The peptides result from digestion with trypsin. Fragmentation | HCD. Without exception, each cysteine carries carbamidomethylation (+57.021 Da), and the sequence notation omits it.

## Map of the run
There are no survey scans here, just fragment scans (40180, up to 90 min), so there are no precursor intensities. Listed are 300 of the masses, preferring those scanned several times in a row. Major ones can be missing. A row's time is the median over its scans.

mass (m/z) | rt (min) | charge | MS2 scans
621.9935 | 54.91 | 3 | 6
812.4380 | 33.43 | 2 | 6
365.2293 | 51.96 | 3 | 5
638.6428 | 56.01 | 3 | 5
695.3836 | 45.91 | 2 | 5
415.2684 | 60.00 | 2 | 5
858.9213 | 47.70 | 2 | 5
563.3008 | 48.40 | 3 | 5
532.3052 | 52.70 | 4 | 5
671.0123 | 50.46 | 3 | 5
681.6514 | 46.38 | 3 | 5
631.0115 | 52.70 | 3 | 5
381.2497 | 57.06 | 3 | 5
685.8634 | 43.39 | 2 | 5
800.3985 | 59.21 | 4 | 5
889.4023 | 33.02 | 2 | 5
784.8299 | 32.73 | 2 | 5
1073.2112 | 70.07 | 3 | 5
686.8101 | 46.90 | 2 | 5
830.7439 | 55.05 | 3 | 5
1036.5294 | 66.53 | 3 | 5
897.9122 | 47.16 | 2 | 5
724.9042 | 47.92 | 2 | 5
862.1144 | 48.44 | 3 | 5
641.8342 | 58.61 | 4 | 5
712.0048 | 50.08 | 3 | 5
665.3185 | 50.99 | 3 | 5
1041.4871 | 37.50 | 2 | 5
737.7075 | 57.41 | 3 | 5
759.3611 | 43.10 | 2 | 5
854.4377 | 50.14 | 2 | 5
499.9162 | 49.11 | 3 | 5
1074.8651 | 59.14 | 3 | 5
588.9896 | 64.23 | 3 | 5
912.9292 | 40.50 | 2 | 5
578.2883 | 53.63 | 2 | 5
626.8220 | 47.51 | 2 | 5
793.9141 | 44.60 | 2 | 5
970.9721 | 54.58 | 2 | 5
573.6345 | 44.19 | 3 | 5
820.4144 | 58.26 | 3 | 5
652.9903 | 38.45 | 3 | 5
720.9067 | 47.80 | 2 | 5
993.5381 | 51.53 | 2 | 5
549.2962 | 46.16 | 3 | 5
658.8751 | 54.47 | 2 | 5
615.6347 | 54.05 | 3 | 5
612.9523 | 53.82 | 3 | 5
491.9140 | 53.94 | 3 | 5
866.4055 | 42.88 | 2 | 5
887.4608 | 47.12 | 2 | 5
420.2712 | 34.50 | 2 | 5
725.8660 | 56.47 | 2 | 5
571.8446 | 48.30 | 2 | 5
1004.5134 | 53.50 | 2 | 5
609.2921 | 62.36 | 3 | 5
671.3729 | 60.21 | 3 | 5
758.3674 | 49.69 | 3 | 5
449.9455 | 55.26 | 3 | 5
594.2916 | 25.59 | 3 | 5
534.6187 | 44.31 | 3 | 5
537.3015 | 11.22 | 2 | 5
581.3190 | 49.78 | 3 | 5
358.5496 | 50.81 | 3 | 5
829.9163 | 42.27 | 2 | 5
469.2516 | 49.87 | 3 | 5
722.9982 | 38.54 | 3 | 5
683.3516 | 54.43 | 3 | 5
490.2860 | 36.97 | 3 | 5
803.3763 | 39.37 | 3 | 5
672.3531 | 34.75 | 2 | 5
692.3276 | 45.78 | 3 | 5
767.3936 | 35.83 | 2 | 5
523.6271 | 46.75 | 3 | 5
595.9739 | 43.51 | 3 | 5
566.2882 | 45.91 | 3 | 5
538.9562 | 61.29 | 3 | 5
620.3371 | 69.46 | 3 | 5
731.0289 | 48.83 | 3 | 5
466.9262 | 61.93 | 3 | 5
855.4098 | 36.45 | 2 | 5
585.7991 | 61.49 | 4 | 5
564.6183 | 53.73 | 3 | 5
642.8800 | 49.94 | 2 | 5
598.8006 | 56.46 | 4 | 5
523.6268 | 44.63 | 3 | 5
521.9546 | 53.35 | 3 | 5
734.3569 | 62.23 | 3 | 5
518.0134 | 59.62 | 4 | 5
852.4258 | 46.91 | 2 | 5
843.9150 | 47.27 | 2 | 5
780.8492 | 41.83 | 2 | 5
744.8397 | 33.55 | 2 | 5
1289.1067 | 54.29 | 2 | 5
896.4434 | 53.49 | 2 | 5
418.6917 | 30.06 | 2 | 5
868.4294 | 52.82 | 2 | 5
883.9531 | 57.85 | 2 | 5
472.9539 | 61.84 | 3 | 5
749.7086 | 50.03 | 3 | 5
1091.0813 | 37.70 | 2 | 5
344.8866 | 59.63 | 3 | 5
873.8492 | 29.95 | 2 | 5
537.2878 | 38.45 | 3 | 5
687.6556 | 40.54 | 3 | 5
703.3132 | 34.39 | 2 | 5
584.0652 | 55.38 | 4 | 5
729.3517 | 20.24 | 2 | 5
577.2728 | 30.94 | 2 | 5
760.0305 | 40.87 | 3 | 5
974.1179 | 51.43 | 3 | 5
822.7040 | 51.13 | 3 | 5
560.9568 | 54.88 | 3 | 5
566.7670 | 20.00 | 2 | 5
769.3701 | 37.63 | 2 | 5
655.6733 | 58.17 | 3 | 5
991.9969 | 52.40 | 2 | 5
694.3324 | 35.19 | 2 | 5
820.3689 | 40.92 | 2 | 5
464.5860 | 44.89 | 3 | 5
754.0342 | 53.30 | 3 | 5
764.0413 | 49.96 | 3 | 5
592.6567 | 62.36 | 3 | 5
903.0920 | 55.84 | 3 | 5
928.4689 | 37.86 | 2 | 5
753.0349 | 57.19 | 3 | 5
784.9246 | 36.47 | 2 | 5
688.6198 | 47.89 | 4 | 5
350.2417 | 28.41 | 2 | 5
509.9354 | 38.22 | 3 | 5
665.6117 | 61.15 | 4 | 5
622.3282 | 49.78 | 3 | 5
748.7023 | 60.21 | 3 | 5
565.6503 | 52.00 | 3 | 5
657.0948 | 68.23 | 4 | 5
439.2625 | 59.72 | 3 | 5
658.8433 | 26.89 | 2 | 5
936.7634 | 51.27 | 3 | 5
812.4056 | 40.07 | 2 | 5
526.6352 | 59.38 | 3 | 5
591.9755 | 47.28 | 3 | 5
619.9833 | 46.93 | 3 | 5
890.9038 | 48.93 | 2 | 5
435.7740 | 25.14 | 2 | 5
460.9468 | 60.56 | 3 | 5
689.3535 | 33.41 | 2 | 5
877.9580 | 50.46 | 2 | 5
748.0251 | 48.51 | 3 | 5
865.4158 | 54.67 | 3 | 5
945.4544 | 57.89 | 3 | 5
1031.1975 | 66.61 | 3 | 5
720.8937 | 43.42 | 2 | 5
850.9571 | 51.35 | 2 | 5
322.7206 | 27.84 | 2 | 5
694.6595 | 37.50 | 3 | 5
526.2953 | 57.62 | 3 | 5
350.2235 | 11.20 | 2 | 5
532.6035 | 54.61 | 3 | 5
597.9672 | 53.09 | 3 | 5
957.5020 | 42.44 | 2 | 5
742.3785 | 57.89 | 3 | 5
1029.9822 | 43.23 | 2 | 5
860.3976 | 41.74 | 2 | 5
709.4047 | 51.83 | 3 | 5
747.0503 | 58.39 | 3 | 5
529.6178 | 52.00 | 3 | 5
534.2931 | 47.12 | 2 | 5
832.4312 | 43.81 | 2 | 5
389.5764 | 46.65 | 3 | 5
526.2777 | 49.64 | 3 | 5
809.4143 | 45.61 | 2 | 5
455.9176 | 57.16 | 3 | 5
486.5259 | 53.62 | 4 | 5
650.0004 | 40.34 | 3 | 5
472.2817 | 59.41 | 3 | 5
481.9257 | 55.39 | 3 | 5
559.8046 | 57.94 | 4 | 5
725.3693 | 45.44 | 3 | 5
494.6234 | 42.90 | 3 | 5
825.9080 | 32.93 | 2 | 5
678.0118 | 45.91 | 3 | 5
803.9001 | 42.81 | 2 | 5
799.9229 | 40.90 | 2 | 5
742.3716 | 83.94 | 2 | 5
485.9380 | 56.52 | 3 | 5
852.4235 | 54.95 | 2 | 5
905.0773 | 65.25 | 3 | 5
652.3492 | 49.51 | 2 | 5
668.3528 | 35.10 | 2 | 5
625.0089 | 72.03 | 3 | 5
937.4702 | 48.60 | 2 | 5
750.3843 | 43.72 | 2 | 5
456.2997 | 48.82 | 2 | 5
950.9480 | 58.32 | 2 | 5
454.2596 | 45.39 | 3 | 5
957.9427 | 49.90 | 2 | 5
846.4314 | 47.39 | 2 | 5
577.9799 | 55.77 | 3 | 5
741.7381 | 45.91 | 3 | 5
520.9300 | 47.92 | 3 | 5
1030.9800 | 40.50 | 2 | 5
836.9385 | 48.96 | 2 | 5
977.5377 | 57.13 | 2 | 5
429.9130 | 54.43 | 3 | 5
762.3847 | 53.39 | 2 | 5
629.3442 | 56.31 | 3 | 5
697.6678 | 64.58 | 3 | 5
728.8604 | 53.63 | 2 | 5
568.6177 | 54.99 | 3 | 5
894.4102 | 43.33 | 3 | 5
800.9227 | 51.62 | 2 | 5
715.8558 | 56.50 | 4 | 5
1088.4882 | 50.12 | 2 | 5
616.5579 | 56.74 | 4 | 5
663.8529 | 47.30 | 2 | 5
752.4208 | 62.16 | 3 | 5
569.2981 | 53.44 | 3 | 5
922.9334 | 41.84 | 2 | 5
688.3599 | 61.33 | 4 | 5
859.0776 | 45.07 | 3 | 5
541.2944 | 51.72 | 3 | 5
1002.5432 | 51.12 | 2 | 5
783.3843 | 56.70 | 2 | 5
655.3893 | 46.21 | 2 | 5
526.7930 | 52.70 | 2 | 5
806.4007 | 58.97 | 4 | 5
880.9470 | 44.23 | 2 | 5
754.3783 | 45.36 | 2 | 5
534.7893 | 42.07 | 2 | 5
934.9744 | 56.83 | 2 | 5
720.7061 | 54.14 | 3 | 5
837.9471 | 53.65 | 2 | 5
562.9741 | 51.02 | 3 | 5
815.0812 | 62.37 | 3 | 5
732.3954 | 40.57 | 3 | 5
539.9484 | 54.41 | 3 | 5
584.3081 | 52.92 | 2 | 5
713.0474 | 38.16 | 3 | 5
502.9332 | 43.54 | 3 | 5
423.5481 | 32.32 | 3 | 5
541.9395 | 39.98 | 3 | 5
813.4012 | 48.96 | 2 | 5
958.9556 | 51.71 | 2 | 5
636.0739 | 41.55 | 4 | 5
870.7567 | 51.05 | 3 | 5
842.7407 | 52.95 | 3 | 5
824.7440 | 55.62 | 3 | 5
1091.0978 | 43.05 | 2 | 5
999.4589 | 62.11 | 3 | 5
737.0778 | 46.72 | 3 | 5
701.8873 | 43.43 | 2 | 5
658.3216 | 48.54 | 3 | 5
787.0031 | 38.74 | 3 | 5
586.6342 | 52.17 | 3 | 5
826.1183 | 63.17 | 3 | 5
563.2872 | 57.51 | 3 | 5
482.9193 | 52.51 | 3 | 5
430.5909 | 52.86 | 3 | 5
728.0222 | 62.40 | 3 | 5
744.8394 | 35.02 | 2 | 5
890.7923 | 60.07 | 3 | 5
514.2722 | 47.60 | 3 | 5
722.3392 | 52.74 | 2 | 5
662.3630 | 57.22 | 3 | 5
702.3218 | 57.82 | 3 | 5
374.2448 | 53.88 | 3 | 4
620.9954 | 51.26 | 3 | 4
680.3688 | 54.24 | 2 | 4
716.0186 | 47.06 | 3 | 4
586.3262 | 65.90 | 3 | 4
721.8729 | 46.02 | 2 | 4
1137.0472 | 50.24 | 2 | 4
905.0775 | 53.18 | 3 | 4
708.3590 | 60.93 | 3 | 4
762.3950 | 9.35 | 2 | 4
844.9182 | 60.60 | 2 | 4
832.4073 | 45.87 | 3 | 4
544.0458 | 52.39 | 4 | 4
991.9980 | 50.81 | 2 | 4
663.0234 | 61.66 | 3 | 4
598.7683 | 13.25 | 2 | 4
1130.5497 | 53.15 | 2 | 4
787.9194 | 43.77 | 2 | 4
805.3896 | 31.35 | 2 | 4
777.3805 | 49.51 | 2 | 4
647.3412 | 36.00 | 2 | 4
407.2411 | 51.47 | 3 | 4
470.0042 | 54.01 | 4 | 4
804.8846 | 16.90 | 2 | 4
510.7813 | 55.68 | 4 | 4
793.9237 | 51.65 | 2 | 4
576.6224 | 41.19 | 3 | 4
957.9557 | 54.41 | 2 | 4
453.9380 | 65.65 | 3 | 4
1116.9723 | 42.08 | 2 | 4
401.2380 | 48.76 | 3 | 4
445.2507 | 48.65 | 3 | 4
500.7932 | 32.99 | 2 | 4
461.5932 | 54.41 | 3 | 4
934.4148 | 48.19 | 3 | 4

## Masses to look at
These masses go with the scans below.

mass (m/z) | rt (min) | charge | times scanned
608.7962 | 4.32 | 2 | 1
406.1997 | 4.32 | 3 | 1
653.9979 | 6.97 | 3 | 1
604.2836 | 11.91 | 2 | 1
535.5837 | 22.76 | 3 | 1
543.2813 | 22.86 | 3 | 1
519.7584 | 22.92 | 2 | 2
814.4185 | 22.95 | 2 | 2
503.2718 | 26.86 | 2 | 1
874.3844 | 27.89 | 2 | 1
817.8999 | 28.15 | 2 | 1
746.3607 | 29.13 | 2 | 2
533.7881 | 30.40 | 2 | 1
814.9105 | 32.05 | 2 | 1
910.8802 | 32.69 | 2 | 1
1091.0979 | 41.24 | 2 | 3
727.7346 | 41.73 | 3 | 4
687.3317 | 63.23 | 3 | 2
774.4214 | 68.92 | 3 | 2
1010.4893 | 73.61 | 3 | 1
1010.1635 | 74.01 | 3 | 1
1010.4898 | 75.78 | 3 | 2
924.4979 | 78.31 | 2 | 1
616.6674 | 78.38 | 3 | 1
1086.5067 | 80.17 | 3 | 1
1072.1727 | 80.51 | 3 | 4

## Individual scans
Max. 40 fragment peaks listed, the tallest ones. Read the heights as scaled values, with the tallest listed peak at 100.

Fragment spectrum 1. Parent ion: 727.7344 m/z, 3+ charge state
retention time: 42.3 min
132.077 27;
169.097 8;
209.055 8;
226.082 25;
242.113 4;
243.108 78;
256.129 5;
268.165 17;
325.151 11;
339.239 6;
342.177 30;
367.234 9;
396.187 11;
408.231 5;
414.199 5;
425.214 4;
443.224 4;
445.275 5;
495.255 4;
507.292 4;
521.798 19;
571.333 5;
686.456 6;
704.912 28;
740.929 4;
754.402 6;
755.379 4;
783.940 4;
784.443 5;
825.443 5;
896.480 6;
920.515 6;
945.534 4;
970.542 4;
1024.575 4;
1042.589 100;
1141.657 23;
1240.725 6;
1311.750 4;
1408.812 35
Ions assigned:
  169.10 internal AP
  226.08 b2-NH3
  242.11 internal PSG
  243.11 b2
  256.13 internal SAP
  268.17 internal PAV
  325.15 b3-NH3
  342.18 b3
  367.23 internal PAVV
  425.21 b4-H2O
  443.22 b4
  445.28 y5
  521.80 y11 2+
  571.33 y12 2+
  686.46 y7
  704.91 y15 2+
  783.94 y17 2+
  784.44 y17 2+ iso1
  920.52 y20 2+
  945.53 y10
  1024.58 y11-H2O
  1042.59 y11
  1141.66 y12
  1240.73 y13
  1311.75 y14
  1408.81 y15
Peptide matches:
1. NQVTTASAPAVVPSGDKIGVAAK (0.99)

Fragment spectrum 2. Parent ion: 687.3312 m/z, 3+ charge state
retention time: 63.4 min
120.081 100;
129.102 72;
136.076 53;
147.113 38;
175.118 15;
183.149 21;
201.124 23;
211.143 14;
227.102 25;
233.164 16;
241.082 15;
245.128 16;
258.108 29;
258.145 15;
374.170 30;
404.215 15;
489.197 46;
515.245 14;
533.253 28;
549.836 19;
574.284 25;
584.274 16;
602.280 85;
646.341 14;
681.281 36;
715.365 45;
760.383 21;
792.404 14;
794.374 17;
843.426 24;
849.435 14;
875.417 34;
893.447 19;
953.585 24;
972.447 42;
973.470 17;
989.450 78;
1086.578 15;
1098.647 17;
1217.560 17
Ions assigned:
  120.08 Imm-F
  129.10 y1-H2O
  147.11 y1
  245.13 b2
  258.11 internal QE
  258.15 y2-H2O
  374.17 b3
  404.22 y3
  489.20 b4
  515.25 y4-H2O
  533.25 y4
  574.28 a5
  584.27 b5-H2O
  602.28 b5
  646.34 y5
  715.37 b6
  760.38 y6
  843.43 b7
  875.42 y7
  989.45 y8
  1217.56 y10
Peptide matches:
1. PFEDLIQEVNDNIEQEK (0.99)

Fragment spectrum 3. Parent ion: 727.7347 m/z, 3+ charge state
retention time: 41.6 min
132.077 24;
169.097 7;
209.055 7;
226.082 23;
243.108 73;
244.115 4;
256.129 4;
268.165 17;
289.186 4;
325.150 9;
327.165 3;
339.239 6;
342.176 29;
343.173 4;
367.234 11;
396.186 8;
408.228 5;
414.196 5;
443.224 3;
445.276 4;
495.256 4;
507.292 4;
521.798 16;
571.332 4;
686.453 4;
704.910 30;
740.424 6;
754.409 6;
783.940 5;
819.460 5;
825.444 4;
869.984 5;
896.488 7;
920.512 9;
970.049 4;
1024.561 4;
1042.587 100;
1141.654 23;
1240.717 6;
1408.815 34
The same precursor as scan 1. Shared peaks include scan 1's y11 2+, y12, y12 2+, y13, y15, y15 2+, y17 2+ and y20 2+.
Ions assigned:
  169.10 internal AP
  226.08 b2-NH3
  243.11 b2
  256.13 internal SAP
  268.17 internal PAV
  289.19 y3
  325.15 b3-NH3
  327.17 internal ASAP
  342.18 b3
  367.23 internal PAVV
  443.22 b4
  445.28 y5
  521.80 y11 2+
  571.33 y12 2+
  686.45 y7
  704.91 y15 2+
  740.42 y16 2+
  783.94 y17 2+
  819.46 y18 2+
  869.98 y19 2+
  920.51 y20 2+
  970.05 y21 2+
  1042.59 y11
  1141.65 y12
  1240.72 y13
  1408.82 y15
Peptide matches:
1. NQVTTASAPAVVPSGDKIGVAAK (0.99)

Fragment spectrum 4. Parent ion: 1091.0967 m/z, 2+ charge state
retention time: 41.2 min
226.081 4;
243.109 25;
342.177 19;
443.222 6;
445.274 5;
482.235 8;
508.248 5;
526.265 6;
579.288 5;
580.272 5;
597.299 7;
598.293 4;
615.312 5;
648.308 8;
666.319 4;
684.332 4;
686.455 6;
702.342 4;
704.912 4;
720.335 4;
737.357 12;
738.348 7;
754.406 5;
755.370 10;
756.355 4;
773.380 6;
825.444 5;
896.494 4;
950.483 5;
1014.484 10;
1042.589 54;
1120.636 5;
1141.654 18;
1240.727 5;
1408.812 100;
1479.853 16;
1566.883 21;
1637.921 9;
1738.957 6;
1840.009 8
Same neutral mass as scan 1, at another charge. Shared peaks include that scan's b4, y5, y7, y11, y12, y13, y15 and y15 2+.
Ions assigned:
  226.08 b2-NH3
  243.11 b2
  342.18 b3
  443.22 b4
  445.27 y5
  526.27 b5-H2O
  597.30 b6-H2O
  615.31 b6
  684.33 b7-H2O
  686.46 y7
  702.34 b7
  704.91 y15 2+
  755.37 b8-H2O
  756.36 b8-NH3
  773.38 b8
  1042.59 y11
  1141.65 y12
  1240.73 y13
  1408.81 y15
  1479.85 y16
  1566.88 y17
  1637.92 y18
  1738.96 y19
  1840.01 y20
Peptide matches:
1. NQVTTASAPAVVPSGDKIGVAAK (0.99)

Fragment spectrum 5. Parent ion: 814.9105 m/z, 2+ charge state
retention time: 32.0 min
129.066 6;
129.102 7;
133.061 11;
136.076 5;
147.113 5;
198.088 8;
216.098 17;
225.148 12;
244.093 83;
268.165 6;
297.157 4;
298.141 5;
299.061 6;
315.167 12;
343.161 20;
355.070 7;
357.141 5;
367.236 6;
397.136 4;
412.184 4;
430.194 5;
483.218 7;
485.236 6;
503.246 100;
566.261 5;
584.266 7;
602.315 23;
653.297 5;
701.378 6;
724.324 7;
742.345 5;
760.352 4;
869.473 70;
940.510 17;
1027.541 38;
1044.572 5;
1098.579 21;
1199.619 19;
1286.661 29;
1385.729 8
Ions assigned:
  129.10 y1-H2O
  147.11 y1
  216.10 a2
  244.09 b2
  268.17 internal PAV
  315.17 a3
  343.16 b3
  357.14 internal PSGD
  367.24 internal PAVV
  412.18 b4-H2O
  430.19 b4
  485.24 y5-H2O
  503.25 y5
  584.27 b6-H2O
  602.32 y6
  701.38 y7
  760.35 b8
  869.47 y9
  940.51 y10
  1027.54 y11
  1098.58 y12
  1199.62 y13
  1286.66 y14
  1385.73 y15
Peptide matches:
1. N[+0.9840]QVSTASAPAVVPSGDK (0.85)
2. NQ[+0.9840]VSTASAPAVVPSGDK (0.15)
Same sequence; the site is what is uncertain.

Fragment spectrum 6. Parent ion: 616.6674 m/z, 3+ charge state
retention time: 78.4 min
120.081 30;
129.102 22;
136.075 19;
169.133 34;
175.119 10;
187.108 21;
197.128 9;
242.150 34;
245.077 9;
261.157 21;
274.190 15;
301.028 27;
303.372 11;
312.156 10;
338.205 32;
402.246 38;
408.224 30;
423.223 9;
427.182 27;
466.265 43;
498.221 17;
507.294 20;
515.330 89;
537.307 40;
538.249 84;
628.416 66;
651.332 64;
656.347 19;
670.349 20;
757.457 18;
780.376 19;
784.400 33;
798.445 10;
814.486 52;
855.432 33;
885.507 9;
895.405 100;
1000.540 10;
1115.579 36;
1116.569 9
Ions assigned:
  175.12 y1
  197.13 a2
  242.15 internal LQ
  274.19 y2
  312.16 internal PVD
  338.21 b3
  402.25 y3
  427.18 internal PVDD
  466.27 b4
  498.22 internal PVDDA
  515.33 y4
  537.31 b5
  628.42 y5
  656.35 y12 2+
  757.46 y6
  814.49 y7
  885.51 y8
  1000.54 y9
  1115.58 y10
Peptide matches:
1. [-17.0265]-QLLQAPVDDAGEILQVR (0.99)

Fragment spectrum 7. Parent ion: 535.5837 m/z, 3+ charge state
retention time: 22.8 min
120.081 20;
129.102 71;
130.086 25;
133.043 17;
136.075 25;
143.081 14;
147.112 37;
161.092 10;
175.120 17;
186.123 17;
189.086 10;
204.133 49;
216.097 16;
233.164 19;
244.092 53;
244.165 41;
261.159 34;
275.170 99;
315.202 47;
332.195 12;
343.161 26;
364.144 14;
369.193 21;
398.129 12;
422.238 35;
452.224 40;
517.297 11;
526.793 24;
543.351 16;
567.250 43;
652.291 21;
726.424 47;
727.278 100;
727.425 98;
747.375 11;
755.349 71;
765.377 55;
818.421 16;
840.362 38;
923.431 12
Ions assigned:
  133.04 Imm-C(cam)
  136.08 Imm-Y
  161.09 a2
  175.12 y1
  189.09 b2
  364.14 y5 2+
  452.22 y3
  567.25 y4
  652.29 b6
  727.28 y5
  765.38 b7
  840.36 y6
Peptide matches:
1. STGKDYLLCDYNR (0.99)

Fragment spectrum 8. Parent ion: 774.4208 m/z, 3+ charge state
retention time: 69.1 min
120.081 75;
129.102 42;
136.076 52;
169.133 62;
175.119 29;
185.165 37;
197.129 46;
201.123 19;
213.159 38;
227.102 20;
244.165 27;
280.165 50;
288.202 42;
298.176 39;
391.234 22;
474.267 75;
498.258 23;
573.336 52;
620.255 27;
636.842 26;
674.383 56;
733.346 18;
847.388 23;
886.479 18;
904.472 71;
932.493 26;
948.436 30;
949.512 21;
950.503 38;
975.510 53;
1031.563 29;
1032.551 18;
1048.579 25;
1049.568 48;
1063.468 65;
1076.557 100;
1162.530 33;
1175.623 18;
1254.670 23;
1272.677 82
Ions assigned:
  120.08 Imm-F
  169.13 internal VP-CO
  175.12 y1
  185.17 a2
  197.13 internal VP
  201.12 internal VT
  213.16 b2
  280.17 internal PVT-H2O
  288.20 y2
  298.18 internal PVT
  474.27 y4
  498.26 internal PVTAE
  573.34 y5
  636.84 y12 2+
  674.38 y6
  904.47 y8
  932.49 b9-H2O
  950.50 b9
  975.51 y9
  1031.56 b10-H2O
  1049.57 b10
  1076.56 y10
  1175.62 y11
  1254.67 y12-H2O
  1272.68 y12
Peptide matches:
1. VLTTLGM[+15.9949]FAVPVTAETTVGEIR (0.99)
Likely also present: EFKGQVLFVLVDTNIEDNSR/3 at m/z 775.07, with y6 733.35, y7 847.39, y8 948.44, b8 949.51, b9 1048.58, y9 1063.47, y10 1162.53

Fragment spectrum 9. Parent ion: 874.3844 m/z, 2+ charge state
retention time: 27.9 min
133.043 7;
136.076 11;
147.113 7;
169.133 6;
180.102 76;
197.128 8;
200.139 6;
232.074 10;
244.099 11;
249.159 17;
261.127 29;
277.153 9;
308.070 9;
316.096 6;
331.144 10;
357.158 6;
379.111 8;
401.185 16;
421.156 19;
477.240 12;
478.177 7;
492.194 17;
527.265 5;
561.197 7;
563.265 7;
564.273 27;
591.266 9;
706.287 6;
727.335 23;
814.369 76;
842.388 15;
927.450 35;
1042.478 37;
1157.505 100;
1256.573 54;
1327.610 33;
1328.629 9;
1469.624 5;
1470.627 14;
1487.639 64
Ions assigned:
  133.04 Imm-C(cam)
  136.08 Imm-Y
  197.13 b2-CH4SO
  232.07 internal CA
  261.13 b2
  308.07 internal M[+15.9949]C
  331.14 internal CAV
  357.16 b3-CH4SO
  379.11 internal M[+15.9949]CA
  421.16 b3
  477.24 y5
  478.18 internal M[+15.9949]CAV
  492.19 b4
  527.27 b5-CH4SO
  563.27 a5
  564.27 y6
  591.27 b5
  706.29 b6
  727.34 y7
  814.37 y8
  842.39 p-CH4SO 2+
  927.45 y9
  1042.48 y10
  1157.51 y11
  1256.57 y12
  1327.61 y13
  1469.62 y14-H2O
  1487.64 y14
Peptide matches:
1. LM[+15.9949]CAVDDISYSGGSTR (0.99)

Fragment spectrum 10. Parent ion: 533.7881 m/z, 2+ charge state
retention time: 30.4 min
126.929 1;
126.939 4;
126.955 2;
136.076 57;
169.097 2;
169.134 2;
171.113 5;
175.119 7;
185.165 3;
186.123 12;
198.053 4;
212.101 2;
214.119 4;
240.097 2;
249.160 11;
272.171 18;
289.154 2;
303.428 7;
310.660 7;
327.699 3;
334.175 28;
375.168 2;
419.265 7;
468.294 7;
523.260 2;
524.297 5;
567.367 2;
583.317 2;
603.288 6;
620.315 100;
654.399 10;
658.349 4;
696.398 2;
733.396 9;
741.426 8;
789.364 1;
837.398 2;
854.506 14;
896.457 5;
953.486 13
Ions assigned:
  136.08 Imm-Y
  171.11 b2
  175.12 y1
  212.10 internal PN
  310.66 y5 2+
  334.18 b3
  375.17 internal PNY
  523.26 y4
  603.29 y5-NH3
  620.32 y5
  658.35 b6
  733.40 y6
  896.46 y7
  953.49 y8
Peptide matches:
1. LGYIPNYAR (0.99)

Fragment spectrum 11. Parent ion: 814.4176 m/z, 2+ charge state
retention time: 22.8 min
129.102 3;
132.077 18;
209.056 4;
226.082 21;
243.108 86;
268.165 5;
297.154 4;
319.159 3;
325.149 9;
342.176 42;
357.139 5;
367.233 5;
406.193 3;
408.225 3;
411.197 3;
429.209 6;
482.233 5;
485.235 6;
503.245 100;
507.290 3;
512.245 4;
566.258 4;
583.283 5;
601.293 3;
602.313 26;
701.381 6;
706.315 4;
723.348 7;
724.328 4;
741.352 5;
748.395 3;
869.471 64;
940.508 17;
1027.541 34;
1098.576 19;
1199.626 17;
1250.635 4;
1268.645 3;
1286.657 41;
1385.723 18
Compared with scan 5, the neutral mass is about 0.99 Da lighter. The peaks in common include that scan's y7, y9, y10, y11, y12, y13, y14 and y15. Moved by the same mass: that scan's b2 to 243.11, b3 to 342.18, b4 to 429.21.
Ions assigned:
  129.10 y1-H2O
  226.08 b2-NH3
  243.11 b2
  268.17 internal PAV
  319.16 y3
  325.15 b3-NH3
  342.18 b3
  357.14 internal PSGD
  367.23 internal PAVV
  406.19 y4
  411.20 b4-H2O
  429.21 b4
  485.24 y5-H2O
  503.25 y5
  512.25 b5-H2O
  583.28 b6-H2O
  601.29 b6
  602.31 y6
  701.38 y7
  741.35 b8-H2O
  748.40 y16-H2O 2+
  869.47 y9
  940.51 y10
  1027.54 y11
  1098.58 y12
  1199.63 y13
  1268.65 y14-H2O
  1286.66 y14
  1385.72 y15
Peptide matches:
1. NQVSTASAPAVVPSGDK (0.99)

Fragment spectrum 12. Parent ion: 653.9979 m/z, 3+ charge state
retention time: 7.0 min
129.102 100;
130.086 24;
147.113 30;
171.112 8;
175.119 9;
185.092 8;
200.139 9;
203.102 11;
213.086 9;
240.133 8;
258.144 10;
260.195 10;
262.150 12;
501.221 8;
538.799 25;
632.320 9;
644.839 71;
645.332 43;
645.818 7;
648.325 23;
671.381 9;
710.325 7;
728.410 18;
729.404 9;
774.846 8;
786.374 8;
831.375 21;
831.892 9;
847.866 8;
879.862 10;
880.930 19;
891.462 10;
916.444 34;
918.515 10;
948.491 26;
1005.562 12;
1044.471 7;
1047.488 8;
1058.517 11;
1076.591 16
Ions assigned:
  129.10 y1-H2O
  130.09 y1-NH3
  147.11 y1
  200.14 b2
  258.14 y2-H2O
  632.32 y5
  648.33 p-NH3 3+
  710.33 y11 2+
  774.85 y12 2+
  786.37 b13 2+
  880.93 y14 2+
  916.44 y15 2+
Peptide matches:
1. KAVLEQQECNKNEIEK (0.90)

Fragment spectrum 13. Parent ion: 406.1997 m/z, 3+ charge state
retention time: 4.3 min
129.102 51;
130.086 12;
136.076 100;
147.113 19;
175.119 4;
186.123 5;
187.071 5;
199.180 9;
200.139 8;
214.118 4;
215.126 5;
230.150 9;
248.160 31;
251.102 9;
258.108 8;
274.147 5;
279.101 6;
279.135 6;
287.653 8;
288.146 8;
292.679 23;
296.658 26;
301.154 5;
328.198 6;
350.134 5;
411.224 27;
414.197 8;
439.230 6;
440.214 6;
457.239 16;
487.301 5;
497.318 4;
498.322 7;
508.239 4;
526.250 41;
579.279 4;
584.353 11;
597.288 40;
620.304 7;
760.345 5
Ions assigned:
  129.10 y1-H2O
  130.09 y1-NH3
  136.08 Imm-Y
  147.11 y1
  187.07 internal AD
  200.14 b2
  230.15 y2-H2O
  248.16 y2
  258.11 internal QE
  328.20 b3
  350.13 internal YAD
  411.22 y3
  439.23 b4-H2O
  440.21 b4-NH3
  457.24 b4
  508.24 y4-H2O
  526.25 y4
  579.28 y5-H2O
  597.29 y5
  620.30 b5
  760.35 y6
Peptide matches:
1. AKQEYADYTK (0.99)

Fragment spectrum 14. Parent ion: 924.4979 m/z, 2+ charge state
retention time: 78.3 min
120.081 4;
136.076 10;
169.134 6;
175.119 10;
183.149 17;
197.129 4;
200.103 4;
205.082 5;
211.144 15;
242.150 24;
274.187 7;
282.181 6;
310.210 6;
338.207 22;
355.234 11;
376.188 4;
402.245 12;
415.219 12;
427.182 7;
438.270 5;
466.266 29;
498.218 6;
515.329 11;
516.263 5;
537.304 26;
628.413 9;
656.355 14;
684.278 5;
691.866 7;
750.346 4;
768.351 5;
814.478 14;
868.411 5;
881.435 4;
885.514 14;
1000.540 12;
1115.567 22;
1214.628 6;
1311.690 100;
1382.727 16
Same neutral mass as scan 6, in a different charge state and at about the same time. The peaks in common include scan 6's y2, y3, y4, y5, y7, y8, y9 and y10.
Ions assigned:
  175.12 y1
  197.13 a2
  200.10 internal QA
  242.15 internal LQ
  274.19 y2
  310.21 a3
  338.21 b3
  355.23 internal LLQ
  402.25 y3
  427.18 internal PVDD
  438.27 a4
  466.27 b4
  498.22 internal PVDDA
  515.33 y4
  537.30 b5
  628.41 y5
  691.87 y13 2+
  814.48 y7
  885.51 y8
  1000.54 y9
  1115.57 y10
  1214.63 y11
  1311.69 y12
  1382.73 y13
Peptide matches:
1. [-17.0265]-QLLQAPVDDAGEILQVR (0.99)

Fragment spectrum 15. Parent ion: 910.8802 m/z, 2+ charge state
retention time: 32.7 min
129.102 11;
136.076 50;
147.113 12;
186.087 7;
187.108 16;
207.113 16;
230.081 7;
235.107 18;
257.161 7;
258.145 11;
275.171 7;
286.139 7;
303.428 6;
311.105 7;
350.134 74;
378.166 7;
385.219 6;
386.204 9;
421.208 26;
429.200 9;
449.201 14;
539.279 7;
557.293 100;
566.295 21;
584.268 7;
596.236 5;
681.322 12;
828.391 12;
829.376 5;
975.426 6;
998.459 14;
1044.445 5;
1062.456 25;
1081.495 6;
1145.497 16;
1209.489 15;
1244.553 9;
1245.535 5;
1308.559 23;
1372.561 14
Ions assigned:
  129.10 y1-H2O
  136.08 Imm-Y
  147.11 y1
  207.11 a2
  235.11 b2
  257.16 y2-H2O
  258.15 y2-NH3
  275.17 y2
  286.14 internal ADV
  311.11 internal YM[+15.9949]
  350.13 b3
  378.17 internal DVY
  385.22 y3-H2O
  386.20 y3-NH3
  421.21 a4
  449.20 b4
  566.30 y4
  596.24 y9-H2O 2+
  681.32 y5
  828.39 y6
  975.43 y7
  998.46 y8-CH4SO
  1044.45 y8-H2O
  1062.46 y8
  1145.50 y9-CH4SO
  1209.49 y9
  1308.56 y10-CH4SO
  1372.56 y10
Peptide matches:
1. YADVYM[+15.9949]SM[+15.9949]FDYQQK (0.99)

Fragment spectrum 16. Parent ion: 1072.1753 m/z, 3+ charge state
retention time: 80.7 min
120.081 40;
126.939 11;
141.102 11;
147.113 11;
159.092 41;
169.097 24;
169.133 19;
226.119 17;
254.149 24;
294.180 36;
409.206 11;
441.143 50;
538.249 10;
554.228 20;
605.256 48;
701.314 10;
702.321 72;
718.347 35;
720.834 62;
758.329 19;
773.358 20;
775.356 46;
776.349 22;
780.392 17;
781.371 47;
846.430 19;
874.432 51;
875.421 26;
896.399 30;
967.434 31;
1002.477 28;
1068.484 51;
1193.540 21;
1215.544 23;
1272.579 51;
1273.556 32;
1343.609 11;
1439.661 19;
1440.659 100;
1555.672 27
Ions assigned:
  120.08 Imm-F
  141.10 internal AP-CO
  147.11 y1
  159.09 Imm-W
  169.10 internal AP
  226.12 internal PAG
  254.15 internal PVG
  294.18 y2
  409.21 y3
  538.25 y4
  605.26 b5
  701.31 b6-NH3
  702.32 internal PVGFWD
  718.35 b6
  720.83 y14 2+
  758.33 b7-NH3
  775.36 b7
  781.37 y7
  846.43 a8
  874.43 b8
  896.40 y8
  967.43 y9
  1002.48 b9
  1068.48 y10
  1215.54 y11
  1272.58 y12
  1343.61 y13
  1440.66 y14
  1555.67 y15
Peptide matches:
1. AFE[+14.0157]NELGVQAPVGFWDPAGFTADGSVEDFK (0.45)
2. AFENE[+14.0157]LGVQAPVGFWDPAGFTADGSVEDFK (0.45)
Same sequence; the site is what is uncertain.

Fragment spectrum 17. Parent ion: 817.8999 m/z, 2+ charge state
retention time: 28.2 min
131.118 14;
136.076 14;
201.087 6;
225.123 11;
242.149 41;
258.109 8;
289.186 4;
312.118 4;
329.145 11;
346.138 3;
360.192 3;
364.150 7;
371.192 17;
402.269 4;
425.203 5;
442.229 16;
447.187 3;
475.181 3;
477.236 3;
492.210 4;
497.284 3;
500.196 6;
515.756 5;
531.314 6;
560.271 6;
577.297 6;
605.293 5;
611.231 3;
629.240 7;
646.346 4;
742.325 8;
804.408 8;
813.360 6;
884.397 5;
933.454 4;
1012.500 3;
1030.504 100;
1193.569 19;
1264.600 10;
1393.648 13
Ions assigned:
  136.08 Imm-Y
  201.09 internal EA
  225.12 b2-NH3
  242.15 b2
  258.11 internal QE
  289.19 y3
  329.15 internal QEA
  346.14 internal EAY-H2O
  364.15 internal EAY
  371.19 b3
  402.27 y4
  425.20 b4-NH3
  442.23 b4
  492.21 internal QEAY
  500.20 internal PESAD
  515.76 y10 2+
  531.31 y5
  577.30 a5
  605.29 b5
  629.24 internal PESADE
  646.35 y6
  804.41 y8
  933.45 y9
  1012.50 y10-H2O
  1030.50 y10
  1193.57 y11
  1264.60 y12
  1393.65 y13
Peptide matches:
1. LQEAYPESADEIAAK (0.99)

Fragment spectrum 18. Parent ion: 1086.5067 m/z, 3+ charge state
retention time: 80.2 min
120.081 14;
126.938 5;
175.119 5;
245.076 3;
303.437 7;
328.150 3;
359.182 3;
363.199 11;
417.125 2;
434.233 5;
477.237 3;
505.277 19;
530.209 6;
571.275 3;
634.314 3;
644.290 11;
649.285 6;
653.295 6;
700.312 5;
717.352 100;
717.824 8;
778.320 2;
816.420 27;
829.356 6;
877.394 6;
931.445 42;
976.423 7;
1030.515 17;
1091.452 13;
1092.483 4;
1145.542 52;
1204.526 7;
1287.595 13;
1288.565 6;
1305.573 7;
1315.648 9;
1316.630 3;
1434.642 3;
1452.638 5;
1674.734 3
Ions assigned:
  120.08 Imm-F
  175.12 y1
  245.08 internal DE
  359.18 y7 2+
  363.20 y3
  434.23 y4
  477.24 internal FDLT
  505.28 y5
  717.35 y7
  816.42 y8
  931.45 y9
  1030.52 y10
  1145.54 y11
Peptide matches:
1. ADVKDEEFDLTFLDEDDIDVDVPDAASTR selected as M+2 (0.90)

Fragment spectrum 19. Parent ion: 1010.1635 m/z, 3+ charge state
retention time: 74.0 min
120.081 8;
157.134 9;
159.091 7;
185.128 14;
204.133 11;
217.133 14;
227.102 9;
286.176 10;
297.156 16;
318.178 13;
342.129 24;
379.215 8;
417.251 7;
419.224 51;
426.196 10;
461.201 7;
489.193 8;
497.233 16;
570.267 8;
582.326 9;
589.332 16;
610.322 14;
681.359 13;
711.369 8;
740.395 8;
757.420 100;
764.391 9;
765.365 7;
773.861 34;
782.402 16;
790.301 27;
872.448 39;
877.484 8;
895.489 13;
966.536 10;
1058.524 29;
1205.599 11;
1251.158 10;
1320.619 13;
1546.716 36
Ions assigned:
  120.08 Imm-F
  157.13 a2
  159.09 Imm-W
  185.13 b2
  204.13 y2
  227.10 internal PE
  286.18 b3
  297.16 internal PAQ
  318.18 y3
  342.13 internal PED
  379.22 y8 2+
  419.22 y4
  426.20 internal PAQE
  497.23 internal PAQEA
  582.33 b6
  589.33 y6
  610.32 internal PAQEAI
  711.37 b7
  740.40 y8-NH3
  757.42 y8
  764.39 b8-H2O
  773.86 y14 2+
  782.40 b8
  790.30 internal PEDFWD
  872.45 y9
  877.48 b9-H2O
  895.49 b9
  966.54 b10
  1058.52 y10
  1205.60 y11
  1320.62 y12
  1546.72 y14
Peptide matches:
1. ALTPAQEAIAGTGGPFPEDFWDPAGITNGK (0.99)

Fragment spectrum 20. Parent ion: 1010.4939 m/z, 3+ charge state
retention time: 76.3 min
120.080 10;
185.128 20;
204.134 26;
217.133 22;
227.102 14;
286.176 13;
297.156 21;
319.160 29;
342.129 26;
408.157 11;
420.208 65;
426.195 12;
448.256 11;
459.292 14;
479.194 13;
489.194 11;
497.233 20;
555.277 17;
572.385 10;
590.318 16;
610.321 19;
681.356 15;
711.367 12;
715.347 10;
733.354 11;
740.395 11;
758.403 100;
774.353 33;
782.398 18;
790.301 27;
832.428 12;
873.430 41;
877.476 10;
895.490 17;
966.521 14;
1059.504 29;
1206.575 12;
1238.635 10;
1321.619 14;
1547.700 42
Compared with scan 19, this peptide measures about 0.99 Da heavier. Recurring here: that scan's b2, b3, b7, b8, b9, b10 and y2. Moved by the same mass: scan 19's y3 to 319.16, y4 to 420.21, y6 to 590.32, y8 to 758.40, y9 to 873.43.
Ions assigned:
  120.08 Imm-F
  185.13 b2
  204.13 y2
  227.10 internal PE
  286.18 b3
  297.16 internal PAQ
  319.16 y3
  342.13 internal PED
  420.21 y4
  426.20 internal PAQE
  489.19 internal FPED
  497.23 internal PAQEA
  555.28 internal PAGITN[+0.9840]
  590.32 y6
  610.32 internal PAQEAI
  711.37 b7
  740.40 y8-H2O
  758.40 y8
  774.35 y14 2+
  782.40 b8
  790.30 internal PEDFWD
  873.43 y9
  877.48 b9-H2O
  895.49 b9
  966.52 b10
  1059.50 y10
  1206.58 y11
  1238.64 b14
  1547.70 y14
Peptide matches:
1. ALTPAQEAIAGTGGPFPEDFWDPAGITN[+0.9840]GK (0.99)

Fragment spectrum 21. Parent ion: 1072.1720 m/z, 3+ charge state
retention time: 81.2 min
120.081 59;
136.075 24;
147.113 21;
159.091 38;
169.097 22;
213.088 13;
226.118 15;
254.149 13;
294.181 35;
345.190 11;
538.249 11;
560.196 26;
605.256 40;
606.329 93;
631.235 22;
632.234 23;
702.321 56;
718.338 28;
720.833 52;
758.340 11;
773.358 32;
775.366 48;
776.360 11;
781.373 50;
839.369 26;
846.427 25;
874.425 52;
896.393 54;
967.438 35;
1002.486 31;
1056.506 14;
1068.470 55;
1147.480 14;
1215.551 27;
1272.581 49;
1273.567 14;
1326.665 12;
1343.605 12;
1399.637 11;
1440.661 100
Ions assigned:
  120.08 Imm-F
  147.11 y1
  159.09 Imm-W
  169.10 internal AP
  213.09 internal DP
  226.12 internal PAG
  254.15 internal PVG
  294.18 y2
  538.25 y4
  605.26 b5
  702.32 internal PVGFWD
  718.34 b6
  720.83 y14 2+
  758.34 b7-NH3
  775.37 b7
  781.37 y7
  846.43 a8
  874.43 b8
  896.39 y8
  967.44 y9
  1002.49 b9
  1056.51 b10-NH3
  1068.47 y10
  1215.55 y11
  1272.58 y12
  1326.67 b13
  1343.61 y13
  1440.66 y14
Peptide matches:
1. AFE[+14.0157]NELGVQAPVGFWDPAGFTADGSVEDFK (0.45)
2. AFENE[+14.0157]LGVQAPVGFWDPAGFTADGSVEDFK (0.45)
Same sequence; the site is what is uncertain.

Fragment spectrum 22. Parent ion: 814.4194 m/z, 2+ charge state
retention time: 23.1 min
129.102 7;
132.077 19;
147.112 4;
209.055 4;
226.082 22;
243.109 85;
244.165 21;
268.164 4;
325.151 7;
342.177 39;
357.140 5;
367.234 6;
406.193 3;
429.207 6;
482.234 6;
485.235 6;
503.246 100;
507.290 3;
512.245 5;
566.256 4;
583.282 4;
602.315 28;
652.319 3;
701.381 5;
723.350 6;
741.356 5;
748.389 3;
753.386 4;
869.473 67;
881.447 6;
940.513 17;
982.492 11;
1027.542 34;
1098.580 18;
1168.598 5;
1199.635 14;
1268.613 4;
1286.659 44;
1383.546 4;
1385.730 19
Same precursor as scan 11 and at about the same time. Recurring here: scan 11's y7, y9, y10, y11, y12, y13, y14 and y15.
Ions assigned:
  129.10 y1-H2O
  147.11 y1
  226.08 b2-NH3
  243.11 b2
  268.16 internal PAV
  325.15 b3-NH3
  342.18 b3
  357.14 internal PSGD
  367.23 internal PAVV
  406.19 y4
  429.21 b4
  485.24 y5-H2O
  503.25 y5
  512.25 b5-H2O
  583.28 b6-H2O
  602.32 y6
  701.38 y7
  741.36 b8-H2O
  748.39 y16-H2O 2+
  869.47 y9
  940.51 y10
  1027.54 y11
  1098.58 y12
  1199.64 y13
  1286.66 y14
  1385.73 y15
Peptide matches:
1. NQVSTASAPAVVPSGDK (0.99)

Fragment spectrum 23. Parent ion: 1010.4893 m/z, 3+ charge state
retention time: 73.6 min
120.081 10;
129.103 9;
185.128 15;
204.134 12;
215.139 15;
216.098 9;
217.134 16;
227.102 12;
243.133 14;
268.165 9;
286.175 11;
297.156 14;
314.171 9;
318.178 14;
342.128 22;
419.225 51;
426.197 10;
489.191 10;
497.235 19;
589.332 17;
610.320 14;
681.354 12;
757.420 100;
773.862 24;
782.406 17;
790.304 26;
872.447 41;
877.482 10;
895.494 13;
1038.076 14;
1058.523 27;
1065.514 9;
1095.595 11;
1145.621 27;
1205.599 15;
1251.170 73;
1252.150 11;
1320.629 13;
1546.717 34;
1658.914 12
Ions assigned:
  120.08 Imm-F
  129.10 y1-H2O
  185.13 b2
  204.13 y2
  215.14 internal LT
  216.10 internal TN
  227.10 internal PE
  268.17 b3-H2O
  286.18 b3
  297.16 internal PAQ
  314.17 internal EAI
  318.18 y3
  342.13 internal PED
  419.23 y4
  426.20 internal PAQE
  497.24 internal PAQEA
  589.33 y6
  610.32 internal PAQEAI
  757.42 y8
  773.86 y14 2+
  782.41 b8
  790.30 internal PEDFWD
  872.45 y9
  877.48 b9-H2O
  895.49 b9
  1058.52 y10
  1205.60 y11
  1320.63 y12
  1546.72 y14
Peptide matches:
1. ALTPAQEAIAGTGGPFPEDFWDPAGITNGK selected as M+1 (0.90)

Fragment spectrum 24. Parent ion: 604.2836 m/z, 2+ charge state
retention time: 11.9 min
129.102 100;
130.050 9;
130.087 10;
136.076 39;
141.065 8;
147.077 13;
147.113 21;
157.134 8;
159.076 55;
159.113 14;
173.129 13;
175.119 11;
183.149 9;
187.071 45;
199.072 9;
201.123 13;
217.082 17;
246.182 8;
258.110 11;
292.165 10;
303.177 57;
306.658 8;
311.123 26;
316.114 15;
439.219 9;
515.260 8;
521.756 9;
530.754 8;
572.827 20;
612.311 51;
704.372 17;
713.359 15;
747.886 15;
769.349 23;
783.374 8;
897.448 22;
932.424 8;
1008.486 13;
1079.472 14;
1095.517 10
Ions assigned:
  130.05 y1-H2O
  136.08 Imm-Y
  311.12 y2
  439.22 y3
  521.76 b9-H2O 2+
  530.75 b9 2+
  769.35 b7
  897.45 b8
  1079.47 y9
Peptide matches:
1. KSGEGFYKYE (0.90)

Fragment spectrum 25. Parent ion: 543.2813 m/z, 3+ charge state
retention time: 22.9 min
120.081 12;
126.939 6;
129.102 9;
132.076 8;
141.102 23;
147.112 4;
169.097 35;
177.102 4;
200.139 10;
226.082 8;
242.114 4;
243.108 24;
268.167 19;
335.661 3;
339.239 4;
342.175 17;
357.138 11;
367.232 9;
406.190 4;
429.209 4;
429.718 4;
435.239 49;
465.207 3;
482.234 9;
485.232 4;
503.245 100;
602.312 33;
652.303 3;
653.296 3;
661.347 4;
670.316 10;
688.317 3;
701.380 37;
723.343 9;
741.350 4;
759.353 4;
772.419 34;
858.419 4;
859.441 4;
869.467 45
The same neutral mass as scan 11, at another charge and at about the same time. The peaks in common include that scan's b2, b3, b4, y4, y5, y6, y7 and y9.
Ions assigned:
  129.10 y1-H2O
  141.10 internal AP-CO
  147.11 y1
  169.10 internal AP
  226.08 b2-NH3
  242.11 internal PSG
  243.11 b2
  268.17 internal PAV
  342.18 b3
  357.14 internal PSGD
  367.23 internal PAVV
  406.19 y4
  429.21 b4
  435.24 y9 2+
  485.23 y5-H2O
  503.25 y5
  602.31 y6
  670.32 b7-H2O
  688.32 b7
  701.38 y7
  741.35 b8-H2O
  759.35 b8
  772.42 y8
  869.47 y9
Peptide matches:
1. NQVSTASAPAVVPSGDK (0.99)

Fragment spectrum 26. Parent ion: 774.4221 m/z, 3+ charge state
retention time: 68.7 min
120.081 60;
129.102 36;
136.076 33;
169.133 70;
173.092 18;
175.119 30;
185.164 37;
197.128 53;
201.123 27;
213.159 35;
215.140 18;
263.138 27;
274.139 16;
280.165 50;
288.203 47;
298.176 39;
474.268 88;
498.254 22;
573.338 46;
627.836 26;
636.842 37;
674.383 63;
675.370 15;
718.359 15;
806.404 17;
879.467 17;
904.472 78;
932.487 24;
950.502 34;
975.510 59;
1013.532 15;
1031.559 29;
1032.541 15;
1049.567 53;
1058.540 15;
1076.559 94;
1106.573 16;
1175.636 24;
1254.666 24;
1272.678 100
The same precursor as scan 8 and at about the same time. Recurring here: scan 8's y5, y6, y8, y9, y10, y11, y12 and y12 2+.
Ions assigned:
  120.08 Imm-F
  169.13 internal VP-CO
  173.09 internal TA
  175.12 y1
  185.16 a2
  197.13 internal VP
  201.12 internal VT
  213.16 b2
  215.14 internal LT
  280.17 internal PVT-H2O
  288.20 y2
  298.18 internal PVT
  474.27 y4
  498.25 internal PVTAE
  573.34 y5
  627.84 y12-H2O 2+
  636.84 y12 2+
  674.38 y6
  879.47 b8
  904.47 y8
  932.49 b9-H2O
  950.50 b9
  975.51 y9
  1031.56 b10-H2O
  1049.57 b10
  1058.54 y10-H2O
  1076.56 y10
  1175.64 y11
  1254.67 y12-H2O
  1272.68 y12
Peptide matches:
1. VLTTLGM[+15.9949]FAVPVTAETTVGEIR (0.99)

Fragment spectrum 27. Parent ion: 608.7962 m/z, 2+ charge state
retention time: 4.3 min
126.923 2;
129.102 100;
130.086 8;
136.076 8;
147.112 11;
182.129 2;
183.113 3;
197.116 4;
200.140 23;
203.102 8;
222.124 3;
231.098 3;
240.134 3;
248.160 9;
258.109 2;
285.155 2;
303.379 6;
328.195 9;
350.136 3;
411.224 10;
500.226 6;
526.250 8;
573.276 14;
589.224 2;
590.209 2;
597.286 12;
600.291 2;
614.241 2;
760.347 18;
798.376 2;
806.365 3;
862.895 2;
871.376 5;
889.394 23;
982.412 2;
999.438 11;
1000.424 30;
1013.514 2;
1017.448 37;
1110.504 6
Same neutral mass as scan 13, in a different charge state and at about the same time. Shared peaks include scan 13's b2, b3, y1, y2, y3, y4, y5 and y6.
Ions assigned:
  129.10 y1-H2O
  130.09 y1-NH3
  136.08 Imm-Y
  147.11 y1
  182.13 b2-H2O
  183.11 b2-NH3
  200.14 b2
  248.16 y2
  258.11 internal QE
  328.20 b3
  350.14 internal YAD
  411.22 y3
  500.23 y8-H2O 2+
  526.25 y4
  573.28 y9 2+
  597.29 y5
  760.35 y6
  806.37 b7
  871.38 y7-H2O
  889.39 y7
  999.44 y8-H2O
  1000.42 y8-NH3
  1017.45 y8
Peptide matches:
1. AKQEYADYTK (0.99)

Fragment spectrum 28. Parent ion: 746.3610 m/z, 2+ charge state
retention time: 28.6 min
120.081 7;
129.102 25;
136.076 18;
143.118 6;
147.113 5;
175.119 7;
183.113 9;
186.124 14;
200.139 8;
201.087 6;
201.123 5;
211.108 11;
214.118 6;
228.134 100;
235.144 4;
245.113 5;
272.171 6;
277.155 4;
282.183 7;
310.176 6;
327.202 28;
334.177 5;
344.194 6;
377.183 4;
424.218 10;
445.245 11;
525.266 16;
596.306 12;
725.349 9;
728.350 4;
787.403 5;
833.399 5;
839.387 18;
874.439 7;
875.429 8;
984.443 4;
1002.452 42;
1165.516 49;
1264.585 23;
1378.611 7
Ions assigned:
  136.08 Imm-Y
  186.12 internal GK
  200.14 a2
  201.09 internal EA
  211.11 b2-NH3
  214.12 internal NV
  228.13 b2
  310.18 y2
  327.20 b3
  344.19 internal TGGK
  377.18 internal NVY
  424.22 y4
  525.27 y5
  596.31 y6
  725.35 y7
  839.39 y8
  984.44 y9-H2O
  1002.45 y9
  1165.52 y10
  1264.59 y11
Peptide matches:
1. INVYYNEATGGKY (0.99)

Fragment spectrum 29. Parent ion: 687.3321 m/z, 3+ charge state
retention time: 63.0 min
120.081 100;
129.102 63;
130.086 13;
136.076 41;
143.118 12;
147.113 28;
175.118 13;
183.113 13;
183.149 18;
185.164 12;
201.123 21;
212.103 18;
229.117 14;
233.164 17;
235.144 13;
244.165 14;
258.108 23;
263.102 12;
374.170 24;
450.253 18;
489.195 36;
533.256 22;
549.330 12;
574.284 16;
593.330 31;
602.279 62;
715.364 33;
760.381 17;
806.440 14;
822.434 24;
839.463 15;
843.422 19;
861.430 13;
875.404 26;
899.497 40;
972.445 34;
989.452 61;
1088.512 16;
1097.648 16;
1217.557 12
Same precursor as scan 2 and at about the same time. Recurring here: that scan's b6, b7, y1, y4, y6, y7, y8 and y10.
Ions assigned:
  120.08 Imm-F
  129.10 y1-H2O
  130.09 y1-NH3
  147.11 y1
  201.12 internal DL-CO
  229.12 internal DL
  258.11 internal QE
  374.17 b3
  489.20 b4
  533.26 y4
  574.28 a5
  602.28 b5
  715.36 b6
  760.38 y6
  843.42 b7
  875.40 y7
  989.45 y8
  1088.51 y9
  1217.56 y10
Peptide matches:
1. PFEDLIQEVNDNIEQEK (0.99)

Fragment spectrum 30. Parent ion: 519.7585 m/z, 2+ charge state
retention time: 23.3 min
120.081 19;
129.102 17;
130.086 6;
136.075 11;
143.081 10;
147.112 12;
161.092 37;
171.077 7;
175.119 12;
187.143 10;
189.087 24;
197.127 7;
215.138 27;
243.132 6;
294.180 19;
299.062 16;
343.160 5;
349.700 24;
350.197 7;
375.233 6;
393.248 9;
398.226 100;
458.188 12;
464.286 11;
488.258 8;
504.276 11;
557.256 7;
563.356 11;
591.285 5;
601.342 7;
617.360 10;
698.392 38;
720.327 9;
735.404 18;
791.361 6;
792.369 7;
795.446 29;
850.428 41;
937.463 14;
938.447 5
Ions assigned:
  120.08 Imm-F
  129.10 y1-H2O
  130.09 y1-NH3
  147.11 y1
  161.09 a2
  171.08 b2-H2O
  189.09 b2
  294.18 y2
  343.16 internal GDVA
  393.25 y3
  464.29 y4
  563.36 y5
  735.40 y7
  850.43 y8
  937.46 y9
Peptide matches:
1. TSDGDVAVFK (0.99)

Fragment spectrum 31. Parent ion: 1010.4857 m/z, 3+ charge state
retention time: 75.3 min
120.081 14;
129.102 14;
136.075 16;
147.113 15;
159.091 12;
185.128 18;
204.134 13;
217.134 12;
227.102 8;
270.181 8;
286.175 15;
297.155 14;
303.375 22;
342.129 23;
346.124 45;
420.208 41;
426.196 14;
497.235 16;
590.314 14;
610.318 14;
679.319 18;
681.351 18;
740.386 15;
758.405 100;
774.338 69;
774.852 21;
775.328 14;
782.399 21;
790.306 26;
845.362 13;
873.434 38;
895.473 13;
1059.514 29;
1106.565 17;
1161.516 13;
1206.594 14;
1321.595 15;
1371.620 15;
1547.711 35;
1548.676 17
Same precursor as scan 20. The peaks in common include that scan's y2, y4, y6, y8, y9, y10, y11 and y14.
Ions assigned:
  120.08 Imm-F
  129.10 y1-H2O
  147.11 y1
  159.09 Imm-W
  185.13 b2
  204.13 y2
  227.10 internal PE
  286.18 b3
  297.16 internal PAQ
  342.13 internal PED
  420.21 y4
  426.20 internal PAQE
  497.24 internal PAQEA
  590.31 y6
  610.32 internal PAQEAI
  740.39 y8-H2O
  758.41 y8
  782.40 b8
  790.31 internal PEDFWD
  873.43 y9
  895.47 b9
  1059.51 y10
  1106.57 b12-H2O
  1206.59 y11
  1321.60 y12
  1547.71 y14
Peptide matches:
1. ALTPAQEAIAGTGGPFPEDFWDPAGITN[+0.9840]GK (0.90)

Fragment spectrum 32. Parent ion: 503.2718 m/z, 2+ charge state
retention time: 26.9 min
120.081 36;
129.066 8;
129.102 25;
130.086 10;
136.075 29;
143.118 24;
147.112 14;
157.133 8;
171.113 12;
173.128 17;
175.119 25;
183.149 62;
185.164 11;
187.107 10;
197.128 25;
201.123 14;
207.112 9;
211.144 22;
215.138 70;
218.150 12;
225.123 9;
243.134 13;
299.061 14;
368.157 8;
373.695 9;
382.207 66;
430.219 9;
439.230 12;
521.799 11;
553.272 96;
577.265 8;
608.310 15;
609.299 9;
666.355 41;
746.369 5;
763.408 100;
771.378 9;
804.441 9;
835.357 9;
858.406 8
Ions assigned:
  136.08 Imm-Y
  175.12 y1
  183.15 internal LP-CO
  211.14 internal LP
  215.14 a2
  225.12 b2-H2O
  243.13 b2
  373.70 y6-NH3 2+
  382.21 y6 2+
  439.23 y3
  553.27 y4
  666.36 y5
  763.41 y6
Peptide matches:
1. ELPINTYR (0.90)

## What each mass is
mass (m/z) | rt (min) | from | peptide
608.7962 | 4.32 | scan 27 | AKQEYADYTK
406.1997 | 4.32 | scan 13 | AKQEYADYTK
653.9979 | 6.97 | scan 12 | KAVLEQQECNKNEIEK
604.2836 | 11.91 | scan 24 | KSGEGFYKYE
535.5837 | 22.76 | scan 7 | STGKDYLLCDYNR
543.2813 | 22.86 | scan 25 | NQVSTASAPAVVPSGDK
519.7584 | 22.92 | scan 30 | TSDGDVAVFK
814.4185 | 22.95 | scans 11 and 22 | NQVSTASAPAVVPSGDK
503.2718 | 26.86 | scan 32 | ELPINTYR
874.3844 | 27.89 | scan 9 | LM[+15.9949]CAVDDISYSGGSTR
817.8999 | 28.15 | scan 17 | LQEAYPESADEIAAK
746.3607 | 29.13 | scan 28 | INVYYNEATGGKY
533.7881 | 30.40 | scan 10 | LGYIPNYAR
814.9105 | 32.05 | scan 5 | N[+0.9840]QVSTASAPAVVPSGDK (site uncertain)
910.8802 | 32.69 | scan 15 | YADVYM[+15.9949]SM[+15.9949]FDYQQK
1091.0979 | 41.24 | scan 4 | NQVTTASAPAVVPSGDKIGVAAK
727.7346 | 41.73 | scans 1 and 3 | NQVTTASAPAVVPSGDKIGVAAK
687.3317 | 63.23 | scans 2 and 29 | PFEDLIQEVNDNIEQEK
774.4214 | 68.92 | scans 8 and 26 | VLTTLGM[+15.9949]FAVPVTAETTVGEIR
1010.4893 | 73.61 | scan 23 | ALTPAQEAIAGTGGPFPEDFWDPAGITNGK selected as M+1
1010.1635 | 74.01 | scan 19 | ALTPAQEAIAGTGGPFPEDFWDPAGITNGK
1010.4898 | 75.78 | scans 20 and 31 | ALTPAQEAIAGTGGPFPEDFWDPAGITN[+0.9840]GK
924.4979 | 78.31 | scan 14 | [-17.0265]-QLLQAPVDDAGEILQVR
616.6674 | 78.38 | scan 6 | [-17.0265]-QLLQAPVDDAGEILQVR
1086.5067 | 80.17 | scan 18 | ADVKDEEFDLTFLDEDDIDVDVPDAASTR selected as M+2
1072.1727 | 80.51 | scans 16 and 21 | AFE[+14.0157]NELGVQAPVGFWDPAGFTADGSVEDFK (site uncertain)